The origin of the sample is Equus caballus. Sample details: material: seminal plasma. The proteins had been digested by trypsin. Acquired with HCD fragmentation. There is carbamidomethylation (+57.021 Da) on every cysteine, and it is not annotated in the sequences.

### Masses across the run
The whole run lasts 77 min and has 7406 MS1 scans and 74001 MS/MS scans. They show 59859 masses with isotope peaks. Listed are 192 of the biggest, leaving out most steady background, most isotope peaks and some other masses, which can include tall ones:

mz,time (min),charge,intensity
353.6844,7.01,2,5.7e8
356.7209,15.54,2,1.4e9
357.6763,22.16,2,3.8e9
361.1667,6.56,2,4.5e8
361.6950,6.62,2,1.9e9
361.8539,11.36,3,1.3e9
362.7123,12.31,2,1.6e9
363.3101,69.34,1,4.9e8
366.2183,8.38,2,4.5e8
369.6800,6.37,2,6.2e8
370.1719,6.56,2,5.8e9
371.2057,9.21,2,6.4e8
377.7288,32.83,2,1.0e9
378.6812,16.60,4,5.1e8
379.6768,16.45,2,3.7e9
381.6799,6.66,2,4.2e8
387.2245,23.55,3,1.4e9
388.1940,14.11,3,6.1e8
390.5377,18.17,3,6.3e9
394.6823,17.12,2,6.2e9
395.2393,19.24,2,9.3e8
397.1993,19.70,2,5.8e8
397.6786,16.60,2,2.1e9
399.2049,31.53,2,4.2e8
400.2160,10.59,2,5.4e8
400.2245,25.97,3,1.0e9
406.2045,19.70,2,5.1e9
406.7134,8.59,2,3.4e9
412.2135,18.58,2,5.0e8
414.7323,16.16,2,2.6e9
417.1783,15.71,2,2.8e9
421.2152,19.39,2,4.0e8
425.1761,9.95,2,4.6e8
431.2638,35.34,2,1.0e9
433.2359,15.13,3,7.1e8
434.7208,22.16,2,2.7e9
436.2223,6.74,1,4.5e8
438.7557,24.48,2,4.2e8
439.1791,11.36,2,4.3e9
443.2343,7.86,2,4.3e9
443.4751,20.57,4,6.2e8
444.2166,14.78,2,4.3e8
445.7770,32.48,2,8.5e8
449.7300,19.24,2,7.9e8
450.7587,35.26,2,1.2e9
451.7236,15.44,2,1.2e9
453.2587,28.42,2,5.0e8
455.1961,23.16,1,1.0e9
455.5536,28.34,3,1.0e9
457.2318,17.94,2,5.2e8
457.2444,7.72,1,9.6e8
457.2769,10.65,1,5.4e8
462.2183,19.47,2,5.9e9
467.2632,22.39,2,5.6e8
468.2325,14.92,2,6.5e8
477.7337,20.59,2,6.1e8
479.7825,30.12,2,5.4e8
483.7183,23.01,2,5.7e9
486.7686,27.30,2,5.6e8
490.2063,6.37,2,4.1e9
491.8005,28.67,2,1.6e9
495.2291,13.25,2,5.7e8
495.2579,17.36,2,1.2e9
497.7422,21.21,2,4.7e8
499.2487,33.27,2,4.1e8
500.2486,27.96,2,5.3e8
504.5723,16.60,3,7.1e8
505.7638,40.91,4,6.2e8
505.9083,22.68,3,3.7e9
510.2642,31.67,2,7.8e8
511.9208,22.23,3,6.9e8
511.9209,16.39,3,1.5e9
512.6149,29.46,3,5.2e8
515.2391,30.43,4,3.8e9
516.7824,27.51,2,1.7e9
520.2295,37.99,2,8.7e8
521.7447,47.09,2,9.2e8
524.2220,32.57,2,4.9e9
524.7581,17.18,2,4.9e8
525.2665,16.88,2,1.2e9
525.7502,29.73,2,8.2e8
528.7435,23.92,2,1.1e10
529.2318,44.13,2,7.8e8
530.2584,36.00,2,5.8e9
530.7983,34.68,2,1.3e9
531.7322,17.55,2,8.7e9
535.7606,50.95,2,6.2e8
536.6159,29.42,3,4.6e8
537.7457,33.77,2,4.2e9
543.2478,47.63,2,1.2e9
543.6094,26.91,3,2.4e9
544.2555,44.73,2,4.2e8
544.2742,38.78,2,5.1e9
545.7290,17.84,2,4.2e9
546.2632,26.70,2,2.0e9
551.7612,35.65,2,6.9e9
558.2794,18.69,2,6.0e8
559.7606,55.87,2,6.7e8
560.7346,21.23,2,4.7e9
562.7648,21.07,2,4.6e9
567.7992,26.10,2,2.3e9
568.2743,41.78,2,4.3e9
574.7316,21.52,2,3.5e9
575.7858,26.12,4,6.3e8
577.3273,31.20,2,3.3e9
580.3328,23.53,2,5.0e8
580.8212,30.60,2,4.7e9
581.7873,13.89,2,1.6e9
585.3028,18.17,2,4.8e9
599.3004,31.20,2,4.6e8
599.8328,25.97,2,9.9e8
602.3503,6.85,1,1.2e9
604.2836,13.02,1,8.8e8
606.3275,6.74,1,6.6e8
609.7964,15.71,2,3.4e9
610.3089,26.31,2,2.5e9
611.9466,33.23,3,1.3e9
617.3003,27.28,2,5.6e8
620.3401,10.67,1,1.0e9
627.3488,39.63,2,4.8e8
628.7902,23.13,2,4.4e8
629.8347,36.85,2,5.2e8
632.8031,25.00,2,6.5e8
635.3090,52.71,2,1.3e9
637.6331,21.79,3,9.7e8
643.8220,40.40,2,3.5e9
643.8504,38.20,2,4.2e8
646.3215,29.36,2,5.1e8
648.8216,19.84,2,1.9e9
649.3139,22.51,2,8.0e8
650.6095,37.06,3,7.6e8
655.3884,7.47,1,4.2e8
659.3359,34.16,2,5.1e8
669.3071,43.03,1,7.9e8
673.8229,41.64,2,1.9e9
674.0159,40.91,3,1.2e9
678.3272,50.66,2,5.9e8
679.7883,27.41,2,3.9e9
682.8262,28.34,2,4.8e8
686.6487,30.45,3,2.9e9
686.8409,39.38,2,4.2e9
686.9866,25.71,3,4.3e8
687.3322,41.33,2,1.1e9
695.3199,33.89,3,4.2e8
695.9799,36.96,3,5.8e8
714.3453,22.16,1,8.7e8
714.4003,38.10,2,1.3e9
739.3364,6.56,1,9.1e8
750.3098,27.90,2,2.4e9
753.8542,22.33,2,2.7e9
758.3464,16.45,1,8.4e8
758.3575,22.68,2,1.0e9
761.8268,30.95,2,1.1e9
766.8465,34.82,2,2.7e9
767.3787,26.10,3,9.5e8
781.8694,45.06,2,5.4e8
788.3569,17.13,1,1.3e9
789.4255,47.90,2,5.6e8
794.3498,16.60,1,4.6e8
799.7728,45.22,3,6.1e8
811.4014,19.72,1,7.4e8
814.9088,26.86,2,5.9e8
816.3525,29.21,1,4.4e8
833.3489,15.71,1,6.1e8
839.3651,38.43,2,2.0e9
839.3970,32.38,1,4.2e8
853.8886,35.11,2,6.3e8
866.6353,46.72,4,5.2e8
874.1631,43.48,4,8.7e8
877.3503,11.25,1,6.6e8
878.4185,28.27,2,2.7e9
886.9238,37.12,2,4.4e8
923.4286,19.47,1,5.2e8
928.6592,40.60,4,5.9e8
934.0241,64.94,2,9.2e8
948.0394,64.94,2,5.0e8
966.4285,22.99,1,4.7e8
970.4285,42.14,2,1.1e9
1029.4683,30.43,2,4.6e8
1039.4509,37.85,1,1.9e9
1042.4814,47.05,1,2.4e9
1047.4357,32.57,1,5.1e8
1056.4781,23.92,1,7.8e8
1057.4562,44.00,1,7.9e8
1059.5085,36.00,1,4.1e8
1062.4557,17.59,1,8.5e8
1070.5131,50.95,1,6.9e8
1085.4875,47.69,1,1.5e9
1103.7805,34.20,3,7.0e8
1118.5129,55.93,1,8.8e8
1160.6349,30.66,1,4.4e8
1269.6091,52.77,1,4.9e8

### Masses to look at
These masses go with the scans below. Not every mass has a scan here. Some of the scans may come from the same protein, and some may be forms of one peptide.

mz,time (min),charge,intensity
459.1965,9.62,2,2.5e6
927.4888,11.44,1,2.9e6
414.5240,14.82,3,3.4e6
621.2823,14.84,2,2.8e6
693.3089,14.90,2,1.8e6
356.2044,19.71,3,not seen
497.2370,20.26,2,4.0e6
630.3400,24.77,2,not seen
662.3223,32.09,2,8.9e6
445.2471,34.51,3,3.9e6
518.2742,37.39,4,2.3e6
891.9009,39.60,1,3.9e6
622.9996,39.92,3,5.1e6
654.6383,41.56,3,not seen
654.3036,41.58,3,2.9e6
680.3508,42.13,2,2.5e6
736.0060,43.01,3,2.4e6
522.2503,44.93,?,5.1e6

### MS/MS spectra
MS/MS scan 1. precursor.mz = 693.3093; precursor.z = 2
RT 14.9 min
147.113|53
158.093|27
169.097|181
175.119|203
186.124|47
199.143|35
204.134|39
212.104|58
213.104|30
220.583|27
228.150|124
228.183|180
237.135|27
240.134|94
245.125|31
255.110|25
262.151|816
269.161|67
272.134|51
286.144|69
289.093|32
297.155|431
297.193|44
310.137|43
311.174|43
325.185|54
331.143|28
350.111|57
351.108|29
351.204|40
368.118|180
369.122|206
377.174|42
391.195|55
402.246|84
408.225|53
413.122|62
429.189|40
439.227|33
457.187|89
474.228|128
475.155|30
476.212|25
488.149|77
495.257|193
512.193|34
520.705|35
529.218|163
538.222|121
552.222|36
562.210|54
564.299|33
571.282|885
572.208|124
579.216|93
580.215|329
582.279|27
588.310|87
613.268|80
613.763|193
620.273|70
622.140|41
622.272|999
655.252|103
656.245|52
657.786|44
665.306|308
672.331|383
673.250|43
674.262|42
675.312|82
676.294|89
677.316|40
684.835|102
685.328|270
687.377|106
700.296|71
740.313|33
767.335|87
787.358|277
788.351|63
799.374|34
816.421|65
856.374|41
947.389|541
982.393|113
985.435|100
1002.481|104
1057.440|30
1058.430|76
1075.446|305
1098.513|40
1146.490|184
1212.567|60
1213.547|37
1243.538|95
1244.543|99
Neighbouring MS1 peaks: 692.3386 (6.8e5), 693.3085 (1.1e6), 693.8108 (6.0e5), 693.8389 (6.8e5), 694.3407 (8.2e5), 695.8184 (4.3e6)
Peak annotations:
  175.119 y1
  262.151 y2
  377.174 y3
  474.228 y4
  571.282 y5
  672.331 y6
  787.358 y7
  947.389 y8
  1075.446 y9
  538.222 y9^2
  1146.490 y10
  1243.538 y11
  622.272 y11^2
  657.786 y12^2
  240.134 b3
  311.174 b4
  439.227 b5
  158.093 y1-NH3
  245.125 y2-NH3
  1057.440 y9-H2O
  1058.430 y9-NH3
  529.218 y9-H2O^2
  613.268 y11-H2O^2
  613.763 y11-NH3^2
  169.097 int AP
  297.155 int PAQ
  310.137 int PPD
  457.187 int PAQC
  1244.543 y11 isotope
Sequence: AAPAQCDTPPDSR
Estimated confidence: 0.99
Source protein: Lysosomal alpha-glucosidase (GAA, F6W5W1)

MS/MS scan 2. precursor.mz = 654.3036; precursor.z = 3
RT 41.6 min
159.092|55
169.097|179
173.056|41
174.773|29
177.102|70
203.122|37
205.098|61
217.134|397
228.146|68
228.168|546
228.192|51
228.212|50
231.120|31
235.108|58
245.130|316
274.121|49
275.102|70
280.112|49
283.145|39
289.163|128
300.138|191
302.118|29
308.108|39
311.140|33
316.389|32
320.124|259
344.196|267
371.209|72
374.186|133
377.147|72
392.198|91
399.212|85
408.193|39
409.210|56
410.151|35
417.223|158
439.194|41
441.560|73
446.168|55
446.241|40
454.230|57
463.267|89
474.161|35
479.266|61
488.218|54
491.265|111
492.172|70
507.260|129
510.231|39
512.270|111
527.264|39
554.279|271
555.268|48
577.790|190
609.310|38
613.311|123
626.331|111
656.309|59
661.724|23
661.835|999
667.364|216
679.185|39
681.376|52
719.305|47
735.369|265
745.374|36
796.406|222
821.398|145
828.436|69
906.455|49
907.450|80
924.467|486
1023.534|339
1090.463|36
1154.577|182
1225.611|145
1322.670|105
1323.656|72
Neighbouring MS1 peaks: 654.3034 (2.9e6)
Peak annotations:
  289.163 y3
  417.223 y4
  554.279 y5
  667.364 y6
  796.406 y7
  924.467 y8
  1023.534 y9
  512.270 y9^2
  1154.577 y10
  577.790 y10^2
  1225.611 y11
  613.311 y11^2
  1322.670 y12
  661.835 y12^2
  735.369 y13^2
  821.398 y15^2
  173.056 b2
  320.124 b3
  377.147 b4
  492.172 b5
  399.212 y4-H2O
  906.455 y8-H2O
  302.118 b3-H2O
  474.161 b5-H2O
  169.097 int PA
  177.102 int GF-CO
  205.098 int GF
  217.134 int FP-CO
  245.130 int FP
  300.138 int PAM
  488.218 int MVQE
  527.264 int PAMVQ
  656.309 int PAMVQE
Sequence: DGFGDFPAMVQELHQGGR
Estimated confidence: 0.99
Source protein: Lysosomal alpha-glucosidase (GAA, F6W5W1)

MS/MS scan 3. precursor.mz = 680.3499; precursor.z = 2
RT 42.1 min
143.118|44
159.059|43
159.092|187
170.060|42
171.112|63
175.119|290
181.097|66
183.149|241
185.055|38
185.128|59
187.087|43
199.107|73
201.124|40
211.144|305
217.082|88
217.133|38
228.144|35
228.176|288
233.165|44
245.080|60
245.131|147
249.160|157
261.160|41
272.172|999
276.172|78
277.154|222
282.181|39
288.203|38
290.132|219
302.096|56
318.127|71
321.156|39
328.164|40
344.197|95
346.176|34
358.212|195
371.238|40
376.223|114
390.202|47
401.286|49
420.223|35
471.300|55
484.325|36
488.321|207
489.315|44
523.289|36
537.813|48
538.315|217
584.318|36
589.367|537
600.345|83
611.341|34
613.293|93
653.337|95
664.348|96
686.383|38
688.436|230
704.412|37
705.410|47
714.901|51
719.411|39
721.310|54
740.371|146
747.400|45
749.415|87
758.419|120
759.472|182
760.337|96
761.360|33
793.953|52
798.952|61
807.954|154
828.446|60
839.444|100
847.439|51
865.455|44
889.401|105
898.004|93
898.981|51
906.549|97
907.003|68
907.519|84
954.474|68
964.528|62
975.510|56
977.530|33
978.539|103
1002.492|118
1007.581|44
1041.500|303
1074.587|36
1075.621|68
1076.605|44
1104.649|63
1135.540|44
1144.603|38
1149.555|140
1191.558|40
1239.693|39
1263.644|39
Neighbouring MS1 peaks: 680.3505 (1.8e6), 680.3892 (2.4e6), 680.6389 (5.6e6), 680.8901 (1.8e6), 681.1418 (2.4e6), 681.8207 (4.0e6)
Peak annotations:
  175.119 y1
  272.172 y2
  613.293 y5
  889.401 y7
  1002.492 y8
  1149.555 y9
  211.144 b2
  358.212 b3
  471.300 b4
  600.345 b5
  747.400 b6
  183.149 a2
  719.411 a6
  390.202 int FLE
Sequence: PLFLEFPEDPR
Estimated confidence: 0.99
Source protein: Lysosomal alpha-glucosidase (GAA, F6W5W1)

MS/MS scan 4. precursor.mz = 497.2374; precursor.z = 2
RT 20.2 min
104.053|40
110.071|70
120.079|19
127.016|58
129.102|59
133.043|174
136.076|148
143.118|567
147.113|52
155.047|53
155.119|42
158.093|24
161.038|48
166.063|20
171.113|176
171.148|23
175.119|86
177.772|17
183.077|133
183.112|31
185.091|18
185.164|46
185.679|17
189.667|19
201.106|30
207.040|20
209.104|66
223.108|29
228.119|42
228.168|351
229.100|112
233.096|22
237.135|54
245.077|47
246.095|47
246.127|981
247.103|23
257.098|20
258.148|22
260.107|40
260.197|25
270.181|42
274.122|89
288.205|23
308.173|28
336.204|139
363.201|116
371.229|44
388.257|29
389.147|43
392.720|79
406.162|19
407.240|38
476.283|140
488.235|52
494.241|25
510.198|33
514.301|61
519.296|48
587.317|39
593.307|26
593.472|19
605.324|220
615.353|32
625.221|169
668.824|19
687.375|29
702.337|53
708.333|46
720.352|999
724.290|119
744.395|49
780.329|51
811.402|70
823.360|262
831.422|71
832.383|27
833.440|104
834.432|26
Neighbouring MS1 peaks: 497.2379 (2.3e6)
Peak annotations:
  175.119 y1
  363.201 y3
  476.283 y4
  605.324 y5
  720.352 y6
  833.440 y7
  274.122 b2
  389.147 b3
  158.093 y1-NH3
  587.317 y5-H2O
  702.337 y6-H2O
  133.043 a1
  246.127 a2
  488.235 prec-H2O^2
  245.077 int DE
Sequence: CIDELSTR
Estimated confidence: 0.99
Source protein: Outer dense fiber protein 1 (ODF1, A0A3Q2L7U0)

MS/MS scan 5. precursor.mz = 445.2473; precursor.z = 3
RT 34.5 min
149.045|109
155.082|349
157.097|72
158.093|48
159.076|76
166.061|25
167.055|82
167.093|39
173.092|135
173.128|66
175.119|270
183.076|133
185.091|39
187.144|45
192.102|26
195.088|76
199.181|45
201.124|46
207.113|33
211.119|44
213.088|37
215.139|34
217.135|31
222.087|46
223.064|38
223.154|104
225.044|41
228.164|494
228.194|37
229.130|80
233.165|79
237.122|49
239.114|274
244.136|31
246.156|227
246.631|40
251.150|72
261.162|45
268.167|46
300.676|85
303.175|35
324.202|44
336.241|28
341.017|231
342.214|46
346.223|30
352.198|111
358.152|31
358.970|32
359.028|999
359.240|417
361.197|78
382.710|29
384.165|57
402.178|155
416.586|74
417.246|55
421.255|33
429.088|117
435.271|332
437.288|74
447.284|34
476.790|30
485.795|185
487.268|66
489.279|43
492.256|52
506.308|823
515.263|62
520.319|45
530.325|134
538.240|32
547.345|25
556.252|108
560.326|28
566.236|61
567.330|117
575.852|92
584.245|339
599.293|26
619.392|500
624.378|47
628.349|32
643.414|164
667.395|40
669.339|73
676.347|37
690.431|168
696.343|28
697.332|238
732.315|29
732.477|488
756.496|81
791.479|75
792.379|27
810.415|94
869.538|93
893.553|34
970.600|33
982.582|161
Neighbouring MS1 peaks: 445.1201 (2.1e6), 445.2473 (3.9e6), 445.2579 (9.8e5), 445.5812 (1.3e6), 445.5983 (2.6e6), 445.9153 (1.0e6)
Peak annotations:
  175.119 y1
  246.156 y2
  359.240 y3
  506.308 y4
  619.392 y5
  732.477 y6
  869.538 y7
  435.271 y7^2
  485.795 y8^2
  567.330 y9^2
  158.093 y1-NH3
  229.130 y2-NH3
  342.214 y3-NH3
  489.279 y4-NH3
  476.790 y8-H2O^2
  183.076 b2-H2O
  584.245 b5-H2O
  697.332 b6-H2O
  810.415 b7-H2O
  173.092 a2
  211.119 int TH-CO
  223.154 int HI-CO
  233.165 int IF-CO
  239.114 int TH
  251.150 int HI
  261.162 int IF
  352.198 int THI
  384.165 int YTH-H2O
  402.178 int YTH
  515.263 int YTHI
Sequence: EAYTHIIFLAR
Estimated confidence: 0.99
Source protein: Lysosomal alpha-glucosidase (GAA, F6W5W1)

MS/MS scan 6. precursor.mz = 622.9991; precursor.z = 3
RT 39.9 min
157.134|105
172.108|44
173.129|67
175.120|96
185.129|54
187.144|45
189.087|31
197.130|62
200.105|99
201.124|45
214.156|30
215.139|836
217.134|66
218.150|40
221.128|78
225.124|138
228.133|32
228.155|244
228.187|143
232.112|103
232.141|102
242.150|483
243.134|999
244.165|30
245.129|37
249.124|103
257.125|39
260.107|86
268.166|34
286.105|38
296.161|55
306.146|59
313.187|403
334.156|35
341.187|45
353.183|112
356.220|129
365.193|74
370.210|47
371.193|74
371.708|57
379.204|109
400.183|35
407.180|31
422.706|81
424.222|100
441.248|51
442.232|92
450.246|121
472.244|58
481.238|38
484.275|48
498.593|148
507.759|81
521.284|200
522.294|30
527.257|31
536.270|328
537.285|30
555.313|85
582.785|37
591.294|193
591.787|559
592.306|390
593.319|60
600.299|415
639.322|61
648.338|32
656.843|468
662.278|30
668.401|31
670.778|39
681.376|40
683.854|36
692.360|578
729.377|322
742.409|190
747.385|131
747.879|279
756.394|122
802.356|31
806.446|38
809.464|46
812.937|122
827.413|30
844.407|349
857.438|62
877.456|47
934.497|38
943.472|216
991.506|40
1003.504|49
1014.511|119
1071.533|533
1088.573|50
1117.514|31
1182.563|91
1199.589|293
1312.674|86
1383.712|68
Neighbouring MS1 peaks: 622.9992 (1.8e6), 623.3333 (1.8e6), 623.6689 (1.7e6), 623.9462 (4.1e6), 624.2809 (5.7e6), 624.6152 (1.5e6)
Peak annotations:
  175.120 y1
  232.141 y2
  450.246 y4
  521.284 y5
  729.377 y7
  365.193 y7^2
  844.407 y8
  422.706 y8^2
  943.472 y9
  472.244 y9^2
  1014.511 y10
  507.759 y10^2
  1071.533 y11
  536.270 y11^2
  1199.589 y12
  600.299 y12^2
  1312.674 y13
  656.843 y13^2
  1383.712 y14
  692.360 y14^2
  756.394 y15^2
  812.937 y16^2
  877.456 y17^2
  243.134 b2
  356.220 b3
  484.275 b4
  555.313 b5
  668.401 b6
  1182.563 y12-NH3
  591.294 y12-H2O^2
  591.787 y12-NH3^2
  747.385 y15-H2O^2
  747.879 y15-NH3^2
  225.124 b2-H2O
  215.139 a2
  157.134 int AI-CO
  172.108 int QA-CO
  185.129 int AI
  200.105 int QA
  214.156 int LQ-CO
  228.133 int GAV
  242.150 int LQ
  257.125 int QGA
  313.187 int LQA
  353.183 int ELQ-H2O
  370.210 int AIQG
  371.193 int ELQ
  441.248 int QAIQ
  442.232 int ELQA
Sequence: LELQAIQGAVDHAAAFGR
Estimated confidence: 0.99
Source protein: Glyoxalase domain-containing protein 4 (GLOD4, K9KCF1)

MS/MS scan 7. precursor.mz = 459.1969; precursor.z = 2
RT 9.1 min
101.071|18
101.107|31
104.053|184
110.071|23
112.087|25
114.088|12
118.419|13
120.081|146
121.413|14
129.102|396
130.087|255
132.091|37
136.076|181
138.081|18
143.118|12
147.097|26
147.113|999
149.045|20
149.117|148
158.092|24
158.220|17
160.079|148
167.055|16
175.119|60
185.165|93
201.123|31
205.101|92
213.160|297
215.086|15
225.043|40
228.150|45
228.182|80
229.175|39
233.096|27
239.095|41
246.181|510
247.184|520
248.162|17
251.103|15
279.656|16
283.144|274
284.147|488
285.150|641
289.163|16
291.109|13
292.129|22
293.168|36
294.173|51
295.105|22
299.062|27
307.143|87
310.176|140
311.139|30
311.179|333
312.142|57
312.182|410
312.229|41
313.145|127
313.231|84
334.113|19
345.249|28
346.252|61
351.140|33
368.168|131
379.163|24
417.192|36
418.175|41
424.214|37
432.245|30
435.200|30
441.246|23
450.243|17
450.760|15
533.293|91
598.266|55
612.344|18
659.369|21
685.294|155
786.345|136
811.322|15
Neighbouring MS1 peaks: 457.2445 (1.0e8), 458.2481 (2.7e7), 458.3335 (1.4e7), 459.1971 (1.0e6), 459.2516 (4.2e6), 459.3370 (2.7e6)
Peak annotations:
  147.113 y1
  307.143 y2
  435.200 y3
  598.266 y4
  685.294 y5
  786.345 y6
  233.096 b2
  129.102 y1-H2O
  130.087 y1-NH3
  417.192 y3-H2O
  418.175 y3-NH3
  215.086 b2-H2O
  205.101 a2
  292.129 a3
  379.163 int SYQ
  101.071 Imm-Q
  101.107 Imm-K
  104.053 Imm-M
  136.076 Imm-Y
Sequence: MTSYQCK
Estimated confidence: 0.99
Source protein: Ribonuclease 4 (RNASE4, W0UVF5)

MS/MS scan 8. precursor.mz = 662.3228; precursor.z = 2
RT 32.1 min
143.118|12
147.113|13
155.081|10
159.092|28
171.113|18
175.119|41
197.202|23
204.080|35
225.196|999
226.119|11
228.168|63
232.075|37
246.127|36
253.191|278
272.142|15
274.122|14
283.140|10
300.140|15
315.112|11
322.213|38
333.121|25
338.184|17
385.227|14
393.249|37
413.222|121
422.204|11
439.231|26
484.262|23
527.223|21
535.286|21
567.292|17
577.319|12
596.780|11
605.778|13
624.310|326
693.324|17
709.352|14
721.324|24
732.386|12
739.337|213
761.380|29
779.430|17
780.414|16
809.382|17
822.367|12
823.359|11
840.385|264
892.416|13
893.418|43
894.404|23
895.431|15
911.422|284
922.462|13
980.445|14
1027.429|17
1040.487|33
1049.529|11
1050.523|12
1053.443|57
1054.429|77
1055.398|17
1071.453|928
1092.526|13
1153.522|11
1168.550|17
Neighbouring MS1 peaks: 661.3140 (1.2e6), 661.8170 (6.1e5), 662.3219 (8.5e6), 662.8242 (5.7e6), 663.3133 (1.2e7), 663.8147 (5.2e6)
Peak annotations: nothing assigned
Sequence: no reliable match

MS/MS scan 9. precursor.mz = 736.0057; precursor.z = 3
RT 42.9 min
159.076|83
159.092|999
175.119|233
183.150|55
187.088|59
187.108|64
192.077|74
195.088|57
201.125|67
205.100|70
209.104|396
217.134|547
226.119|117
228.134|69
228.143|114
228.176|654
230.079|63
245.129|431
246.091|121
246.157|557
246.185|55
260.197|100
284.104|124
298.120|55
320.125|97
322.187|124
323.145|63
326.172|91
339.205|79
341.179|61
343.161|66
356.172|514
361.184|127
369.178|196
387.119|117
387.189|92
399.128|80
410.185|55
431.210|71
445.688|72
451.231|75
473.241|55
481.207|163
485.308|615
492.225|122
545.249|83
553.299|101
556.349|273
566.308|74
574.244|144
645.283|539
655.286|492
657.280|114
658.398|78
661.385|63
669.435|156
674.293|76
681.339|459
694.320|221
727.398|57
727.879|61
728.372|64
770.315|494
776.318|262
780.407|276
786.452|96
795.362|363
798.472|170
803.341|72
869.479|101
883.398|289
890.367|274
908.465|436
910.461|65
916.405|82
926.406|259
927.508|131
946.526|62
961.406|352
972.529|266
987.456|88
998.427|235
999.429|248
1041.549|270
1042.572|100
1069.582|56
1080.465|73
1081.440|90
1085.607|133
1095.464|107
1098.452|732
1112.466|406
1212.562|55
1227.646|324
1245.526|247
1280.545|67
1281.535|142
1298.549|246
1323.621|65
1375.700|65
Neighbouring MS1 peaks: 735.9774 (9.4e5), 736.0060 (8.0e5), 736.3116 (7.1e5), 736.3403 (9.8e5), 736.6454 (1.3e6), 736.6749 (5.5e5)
Peak annotations:
  175.119 y1
  246.157 y2
  361.184 y3
  492.225 y4
  655.286 y5
  770.315 y6
  883.398 y7
  998.427 y8
  1112.466 y9
  1298.549 y10
  209.104 b2
  356.172 b3
  566.308 b5
  681.339 b6
  780.407 b7
  908.465 b8
  1323.621 b11
  1280.545 y10-H2O
  1281.535 y10-NH3
  326.172 int PLD
  343.161 int DVQ
  473.241 int FPLD
  553.299 int PLDVQ
  159.092 Imm-W
  999.429 y8 isotope
Sequence: AHFPLDVQWNDLDYMDAR
Estimated confidence: 0.99
Source protein: Lysosomal alpha-glucosidase (GAA, F6W5W1)
Likely co-fragmented peptide: HGFTMAMNAFGDMTNEEFR (3+), giving b2 195.088, y2 322.187, y3 451.231, b5 574.244, b6 645.283, y5 694.320, b7 776.318, y6 795.362, b8 890.367, y7 926.406, b9 961.406, y9 1098.452, y10 1245.526

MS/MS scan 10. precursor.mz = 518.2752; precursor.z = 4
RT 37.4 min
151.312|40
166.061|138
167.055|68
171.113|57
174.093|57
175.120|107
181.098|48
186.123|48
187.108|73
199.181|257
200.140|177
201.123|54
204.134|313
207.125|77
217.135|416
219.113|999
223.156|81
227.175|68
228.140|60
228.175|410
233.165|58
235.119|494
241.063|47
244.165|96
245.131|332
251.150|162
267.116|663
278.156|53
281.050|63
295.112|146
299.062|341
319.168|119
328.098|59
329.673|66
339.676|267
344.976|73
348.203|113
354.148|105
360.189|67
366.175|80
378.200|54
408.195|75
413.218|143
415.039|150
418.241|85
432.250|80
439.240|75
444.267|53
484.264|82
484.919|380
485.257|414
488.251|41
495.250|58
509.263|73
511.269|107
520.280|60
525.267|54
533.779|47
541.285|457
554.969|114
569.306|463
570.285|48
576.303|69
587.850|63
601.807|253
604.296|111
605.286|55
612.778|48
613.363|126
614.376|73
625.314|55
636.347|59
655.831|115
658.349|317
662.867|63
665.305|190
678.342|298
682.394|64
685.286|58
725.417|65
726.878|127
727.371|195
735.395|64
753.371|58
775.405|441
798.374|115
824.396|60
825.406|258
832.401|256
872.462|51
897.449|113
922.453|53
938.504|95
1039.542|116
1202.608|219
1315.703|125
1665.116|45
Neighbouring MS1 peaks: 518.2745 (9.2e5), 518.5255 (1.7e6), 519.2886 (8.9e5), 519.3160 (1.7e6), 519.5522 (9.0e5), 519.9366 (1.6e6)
Peak annotations:
  175.120 y1
  484.264 y4
  541.285 y5
  181.098 y5^3
  678.342 y6
  339.676 y6^2
  825.406 y7
  938.504 y8
  1039.542 y9
  520.280 y9^2
  1202.608 y10
  601.807 y10^2
  1315.703 y11
  658.349 y11^2
  439.240 y11^3
  726.878 y12^2
  484.919 y12^3
  775.405 y13^2
  554.969 y14^3
  636.347 y16^3
  295.112 b2
  408.195 b3
  378.200 b6^2
  511.269 y9-H2O^2
  267.116 a2
  348.203 int LPH
  485.257 y12^3 isotope
Sequence: YMLLPHLYTLFHGAHTR
Estimated confidence: 0.99
Source protein: Lysosomal alpha-glucosidase (GAA, F6W5W1)

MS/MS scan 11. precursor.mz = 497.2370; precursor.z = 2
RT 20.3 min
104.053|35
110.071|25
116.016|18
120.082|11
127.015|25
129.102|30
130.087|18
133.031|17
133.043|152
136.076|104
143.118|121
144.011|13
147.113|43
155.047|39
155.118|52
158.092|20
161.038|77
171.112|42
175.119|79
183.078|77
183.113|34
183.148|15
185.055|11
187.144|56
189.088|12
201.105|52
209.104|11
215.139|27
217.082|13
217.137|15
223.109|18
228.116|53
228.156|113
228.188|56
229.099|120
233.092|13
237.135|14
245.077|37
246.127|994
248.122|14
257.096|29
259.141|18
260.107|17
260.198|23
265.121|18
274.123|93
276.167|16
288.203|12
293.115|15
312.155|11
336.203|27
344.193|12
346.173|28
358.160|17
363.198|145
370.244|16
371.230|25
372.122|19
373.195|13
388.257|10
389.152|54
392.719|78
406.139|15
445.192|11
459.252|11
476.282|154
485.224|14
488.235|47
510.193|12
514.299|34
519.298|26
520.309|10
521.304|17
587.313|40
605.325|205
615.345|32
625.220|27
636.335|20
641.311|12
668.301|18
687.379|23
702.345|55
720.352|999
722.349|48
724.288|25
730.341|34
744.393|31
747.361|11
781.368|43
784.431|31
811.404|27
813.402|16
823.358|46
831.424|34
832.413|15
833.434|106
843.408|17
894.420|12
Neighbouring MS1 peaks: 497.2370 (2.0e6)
Same precursor as scan 4 and at about the same time. The peaks in common include that scan's b2, b3, y1, y3, y4, y5, y6 and y7.
Peak annotations:
  175.119 y1
  276.167 y2
  363.198 y3
  476.282 y4
  605.325 y5
  720.352 y6
  833.434 y7
  274.123 b2
  389.152 b3
  158.092 y1-NH3
  259.141 y2-NH3
  346.173 y3-NH3
  459.252 y4-NH3
  587.313 y5-H2O
  702.345 y6-H2O
  133.043 a1
  246.127 a2
  488.235 prec-H2O^2
  189.088 int ST
  217.082 int DE-CO
  245.077 int DE
  358.160 int IDE
  445.192 int DELS
Sequence: CIDELSTR
Estimated confidence: 0.99
Source protein: Outer dense fiber protein 1 (ODF1, A0A3Q2L7U0)

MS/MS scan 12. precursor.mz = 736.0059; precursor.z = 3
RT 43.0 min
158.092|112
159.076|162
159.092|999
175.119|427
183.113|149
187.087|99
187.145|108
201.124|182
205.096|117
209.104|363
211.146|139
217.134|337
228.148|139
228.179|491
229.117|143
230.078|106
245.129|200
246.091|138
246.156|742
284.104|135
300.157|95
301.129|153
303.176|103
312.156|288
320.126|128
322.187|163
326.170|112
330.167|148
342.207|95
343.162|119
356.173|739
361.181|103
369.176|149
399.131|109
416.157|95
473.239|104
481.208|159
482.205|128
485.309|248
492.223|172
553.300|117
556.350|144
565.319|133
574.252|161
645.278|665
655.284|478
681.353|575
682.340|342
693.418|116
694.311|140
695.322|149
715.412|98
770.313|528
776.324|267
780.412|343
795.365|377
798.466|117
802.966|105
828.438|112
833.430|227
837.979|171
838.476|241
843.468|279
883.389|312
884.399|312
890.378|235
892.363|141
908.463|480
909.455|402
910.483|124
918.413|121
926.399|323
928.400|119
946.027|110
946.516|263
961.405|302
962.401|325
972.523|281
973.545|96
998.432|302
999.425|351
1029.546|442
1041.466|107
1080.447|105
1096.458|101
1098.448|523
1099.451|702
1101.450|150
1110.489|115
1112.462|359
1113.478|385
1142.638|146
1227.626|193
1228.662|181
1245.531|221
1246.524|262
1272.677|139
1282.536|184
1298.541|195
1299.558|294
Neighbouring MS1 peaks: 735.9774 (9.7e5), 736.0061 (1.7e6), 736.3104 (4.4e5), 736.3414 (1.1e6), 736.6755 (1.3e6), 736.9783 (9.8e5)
The same precursor as scan 9 and at about the same time. Shared peaks include that scan's y3, y4, y5, y6, y7, y8, y9 and y10.
Peak annotations:
  175.119 y1
  246.156 y2
  361.181 y3
  492.223 y4
  655.284 y5
  770.313 y6
  883.389 y7
  998.432 y8
  1112.462 y9
  1298.541 y10
  209.104 b2
  356.173 b3
  780.412 b7
  908.463 b8
  158.092 y1-NH3
  326.170 int PLD
  343.162 int DVQ
  416.157 int WND
  473.239 int FPLD
  553.300 int PLDVQ
  159.092 Imm-W
  884.399 y7 isotope
Sequence: AHFPLDVQWNDLDYMDAR
Estimated confidence: 0.99
Source protein: Lysosomal alpha-glucosidase (GAA, F6W5W1)
Likely co-fragmented peptide: HGFTMAMNAFGDMTNEEFR (3+), giving y2 322.187, b6 645.278, y5 694.311, b7 776.324, y6 795.365, y7 926.399, b9 961.405, y9 1098.448

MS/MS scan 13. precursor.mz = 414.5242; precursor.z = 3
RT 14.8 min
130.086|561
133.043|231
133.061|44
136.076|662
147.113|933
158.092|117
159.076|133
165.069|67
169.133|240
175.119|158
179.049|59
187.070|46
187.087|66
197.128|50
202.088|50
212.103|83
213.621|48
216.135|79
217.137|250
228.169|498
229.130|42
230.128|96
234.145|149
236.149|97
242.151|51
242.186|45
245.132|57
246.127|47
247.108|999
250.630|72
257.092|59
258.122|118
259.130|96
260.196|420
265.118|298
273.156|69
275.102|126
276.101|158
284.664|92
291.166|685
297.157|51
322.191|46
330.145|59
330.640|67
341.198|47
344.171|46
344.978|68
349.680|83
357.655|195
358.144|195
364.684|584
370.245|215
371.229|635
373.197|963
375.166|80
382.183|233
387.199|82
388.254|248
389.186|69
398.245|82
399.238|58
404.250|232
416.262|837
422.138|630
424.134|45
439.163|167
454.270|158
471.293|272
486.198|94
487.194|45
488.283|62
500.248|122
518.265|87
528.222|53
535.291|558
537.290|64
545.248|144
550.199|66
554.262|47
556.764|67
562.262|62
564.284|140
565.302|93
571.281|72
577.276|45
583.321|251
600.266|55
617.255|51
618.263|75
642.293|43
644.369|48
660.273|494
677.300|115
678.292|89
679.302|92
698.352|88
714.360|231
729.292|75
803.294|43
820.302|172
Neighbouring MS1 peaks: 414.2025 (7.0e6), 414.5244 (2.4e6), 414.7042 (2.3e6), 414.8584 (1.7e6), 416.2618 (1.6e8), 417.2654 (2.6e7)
Peak annotations:
  147.113 y1
  234.145 y2
  291.166 y3
  404.250 y4
  564.284 y5
  679.302 y6
  556.764 y9^2
  678.292 b5
  130.086 y1-NH3
  216.135 y2-H2O
  273.156 y3-H2O
  382.183 b3-H2O
  545.248 b4-H2O
  660.273 b5-H2O
  330.640 b5-H2O^2
  820.302 b6-H2O
  133.043 Imm-C(cam)
  136.076 Imm-Y
Sequence: ENRYDCLGSK
Estimated confidence: 0.99
Source protein: Outer dense fiber protein 1 (ODF1, A0A3Q2L7U0)

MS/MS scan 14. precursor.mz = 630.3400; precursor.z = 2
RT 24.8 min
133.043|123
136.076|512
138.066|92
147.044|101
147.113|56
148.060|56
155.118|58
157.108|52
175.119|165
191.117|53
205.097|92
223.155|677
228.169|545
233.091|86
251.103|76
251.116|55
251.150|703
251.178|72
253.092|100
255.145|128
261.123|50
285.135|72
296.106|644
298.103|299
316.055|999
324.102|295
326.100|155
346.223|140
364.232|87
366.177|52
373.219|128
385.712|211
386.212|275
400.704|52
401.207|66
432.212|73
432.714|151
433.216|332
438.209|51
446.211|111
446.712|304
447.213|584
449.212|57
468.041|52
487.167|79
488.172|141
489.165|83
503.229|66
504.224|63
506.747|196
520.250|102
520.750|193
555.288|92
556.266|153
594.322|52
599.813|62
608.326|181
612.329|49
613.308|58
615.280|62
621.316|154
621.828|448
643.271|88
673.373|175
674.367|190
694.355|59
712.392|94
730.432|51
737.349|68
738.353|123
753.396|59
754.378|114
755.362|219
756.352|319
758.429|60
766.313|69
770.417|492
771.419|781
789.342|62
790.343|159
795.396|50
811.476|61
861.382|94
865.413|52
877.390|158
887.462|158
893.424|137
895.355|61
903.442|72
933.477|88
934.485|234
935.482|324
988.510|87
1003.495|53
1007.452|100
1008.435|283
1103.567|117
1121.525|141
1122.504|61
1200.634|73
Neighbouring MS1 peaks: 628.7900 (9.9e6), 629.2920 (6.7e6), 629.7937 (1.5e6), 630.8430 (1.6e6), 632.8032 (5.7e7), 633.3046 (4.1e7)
Peak annotations:
  175.119 y1
  373.219 y3
  712.392 y6
  811.476 y7
  1103.567 y9
  449.212 b3
  758.429 b6
  887.462 b7
  988.510 b8
  157.108 y1-H2O
  255.145 y2-NH3
  621.828 prec-NH3^2
  136.076 Imm-Y
Sequence: RYEVPLETPR
Estimated confidence: 0.90
Source protein: Lysosomal alpha-glucosidase (GAA, F6W5W1)

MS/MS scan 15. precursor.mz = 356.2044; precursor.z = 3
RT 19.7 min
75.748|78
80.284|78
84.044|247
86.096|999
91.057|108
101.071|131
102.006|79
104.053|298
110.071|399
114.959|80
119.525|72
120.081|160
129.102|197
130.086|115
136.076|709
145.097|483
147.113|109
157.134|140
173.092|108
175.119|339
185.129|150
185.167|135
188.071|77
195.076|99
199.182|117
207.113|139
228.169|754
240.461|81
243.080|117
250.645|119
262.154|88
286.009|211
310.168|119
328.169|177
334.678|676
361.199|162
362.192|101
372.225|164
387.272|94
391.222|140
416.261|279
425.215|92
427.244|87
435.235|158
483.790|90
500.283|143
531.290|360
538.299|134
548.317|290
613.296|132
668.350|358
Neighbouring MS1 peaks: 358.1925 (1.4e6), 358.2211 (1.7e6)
Peak annotations:
  175.119 y1
  416.261 y4
  531.290 y5
  668.350 y6
  334.678 y6^2
  391.222 y7^2
  173.092 b2
  145.097 a2
  86.096 Imm-L/I
  110.071 Imm-H
Sequence: TALIHDGLAR
Estimated confidence: 0.90
Source protein: 40S ribosomal protein S12 (RPS12, A0A3Q2I8Q1)

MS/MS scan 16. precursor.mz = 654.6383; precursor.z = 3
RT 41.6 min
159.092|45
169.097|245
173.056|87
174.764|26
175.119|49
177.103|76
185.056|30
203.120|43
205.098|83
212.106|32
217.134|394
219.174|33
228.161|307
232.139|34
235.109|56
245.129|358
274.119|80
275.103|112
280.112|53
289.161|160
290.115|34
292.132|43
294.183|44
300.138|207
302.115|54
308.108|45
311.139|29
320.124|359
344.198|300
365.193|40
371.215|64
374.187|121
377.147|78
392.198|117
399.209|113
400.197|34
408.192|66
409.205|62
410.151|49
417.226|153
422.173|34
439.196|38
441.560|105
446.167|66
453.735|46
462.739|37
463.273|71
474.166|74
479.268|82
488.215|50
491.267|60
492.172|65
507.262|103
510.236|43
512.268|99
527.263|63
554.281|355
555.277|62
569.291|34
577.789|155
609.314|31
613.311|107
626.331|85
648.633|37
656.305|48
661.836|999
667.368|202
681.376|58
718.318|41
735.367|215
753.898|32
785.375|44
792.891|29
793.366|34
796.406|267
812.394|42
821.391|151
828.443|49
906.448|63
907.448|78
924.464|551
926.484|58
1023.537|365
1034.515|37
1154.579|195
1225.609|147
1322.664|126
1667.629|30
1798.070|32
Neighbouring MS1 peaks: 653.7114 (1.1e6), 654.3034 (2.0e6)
Peak annotations:
  175.119 y1
  232.139 y2
  289.161 y3
  417.226 y4
  554.281 y5
  667.368 y6
  796.406 y7
  924.464 y8
  462.739 y8^2
  1023.537 y9
  512.268 y9^2
  1154.579 y10
  577.789 y10^2
  1225.609 y11
  613.311 y11^2
  1322.664 y12
  661.836 y12^2
  735.367 y13^2
  792.891 y14^2
  821.391 y15^2
  173.056 b2
  320.124 b3
  377.147 b4
  492.172 b5
  399.209 y4-H2O
  400.197 y4-NH3
  906.448 y8-H2O
  907.448 y8-NH3
  453.735 y8-H2O^2
  812.394 y15-H2O^2
  302.115 b3-H2O
  474.166 b5-H2O
  292.132 a3
  648.633 prec-NH3^3
  169.097 int PA
  177.103 int GF-CO
  205.098 int GF
  217.134 int FP-CO
  245.129 int FP
  300.138 int PAM
  488.215 int MVQE
  527.263 int PAMVQ
  656.305 int PAMVQE
Sequence: DGFGDFPAMVQELHQGGR picked at isotope +1
Estimated confidence: 0.99
Source protein: Lysosomal alpha-glucosidase (GAA, F6W5W1)

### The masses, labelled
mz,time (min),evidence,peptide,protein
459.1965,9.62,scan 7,MTSYQCK,RNASE4
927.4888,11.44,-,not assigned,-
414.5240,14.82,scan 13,ENRYDCLGSK,ODF1
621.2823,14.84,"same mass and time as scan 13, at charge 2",ENRYDCLGSK,ODF1
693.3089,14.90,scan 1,AAPAQCDTPPDSR,GAA
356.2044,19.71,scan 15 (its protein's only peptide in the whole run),TALIHDGLAR,RPS12 (rests on one peptide)
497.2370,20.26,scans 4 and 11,CIDELSTR,ODF1
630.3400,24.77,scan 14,RYEVPLETPR,GAA
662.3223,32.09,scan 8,not assigned,-
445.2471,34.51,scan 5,EAYTHIIFLAR,GAA
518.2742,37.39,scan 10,YMLLPHLYTLFHGAHTR,GAA
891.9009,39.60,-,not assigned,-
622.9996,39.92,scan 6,LELQAIQGAVDHAAAFGR,GLOD4
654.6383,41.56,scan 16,DGFGDFPAMVQELHQGGR picked at isotope +1,GAA
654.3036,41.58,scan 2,DGFGDFPAMVQELHQGGR,GAA
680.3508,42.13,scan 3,PLFLEFPEDPR,GAA
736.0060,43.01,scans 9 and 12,AHFPLDVQWNDLDYMDAR,GAA
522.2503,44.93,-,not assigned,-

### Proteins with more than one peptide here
- Scans 1, 2, 3, 5, 9, 10, 12, 14 and 16: 7 peptides of Lysosomal alpha-glucosidase (GAA, F6W5W1). These scans cover residues 76-88, 210-219, 414-431, 439-456, 723-739, 746-756 and 891-901 of its 972 residues.
- Scans 4, 11 and 13: 2 peptides of Outer dense fiber protein 1 (ODF1, A0A3Q2L7U0). These scans cover residues 27-34 and 155-164 of its 253 residues.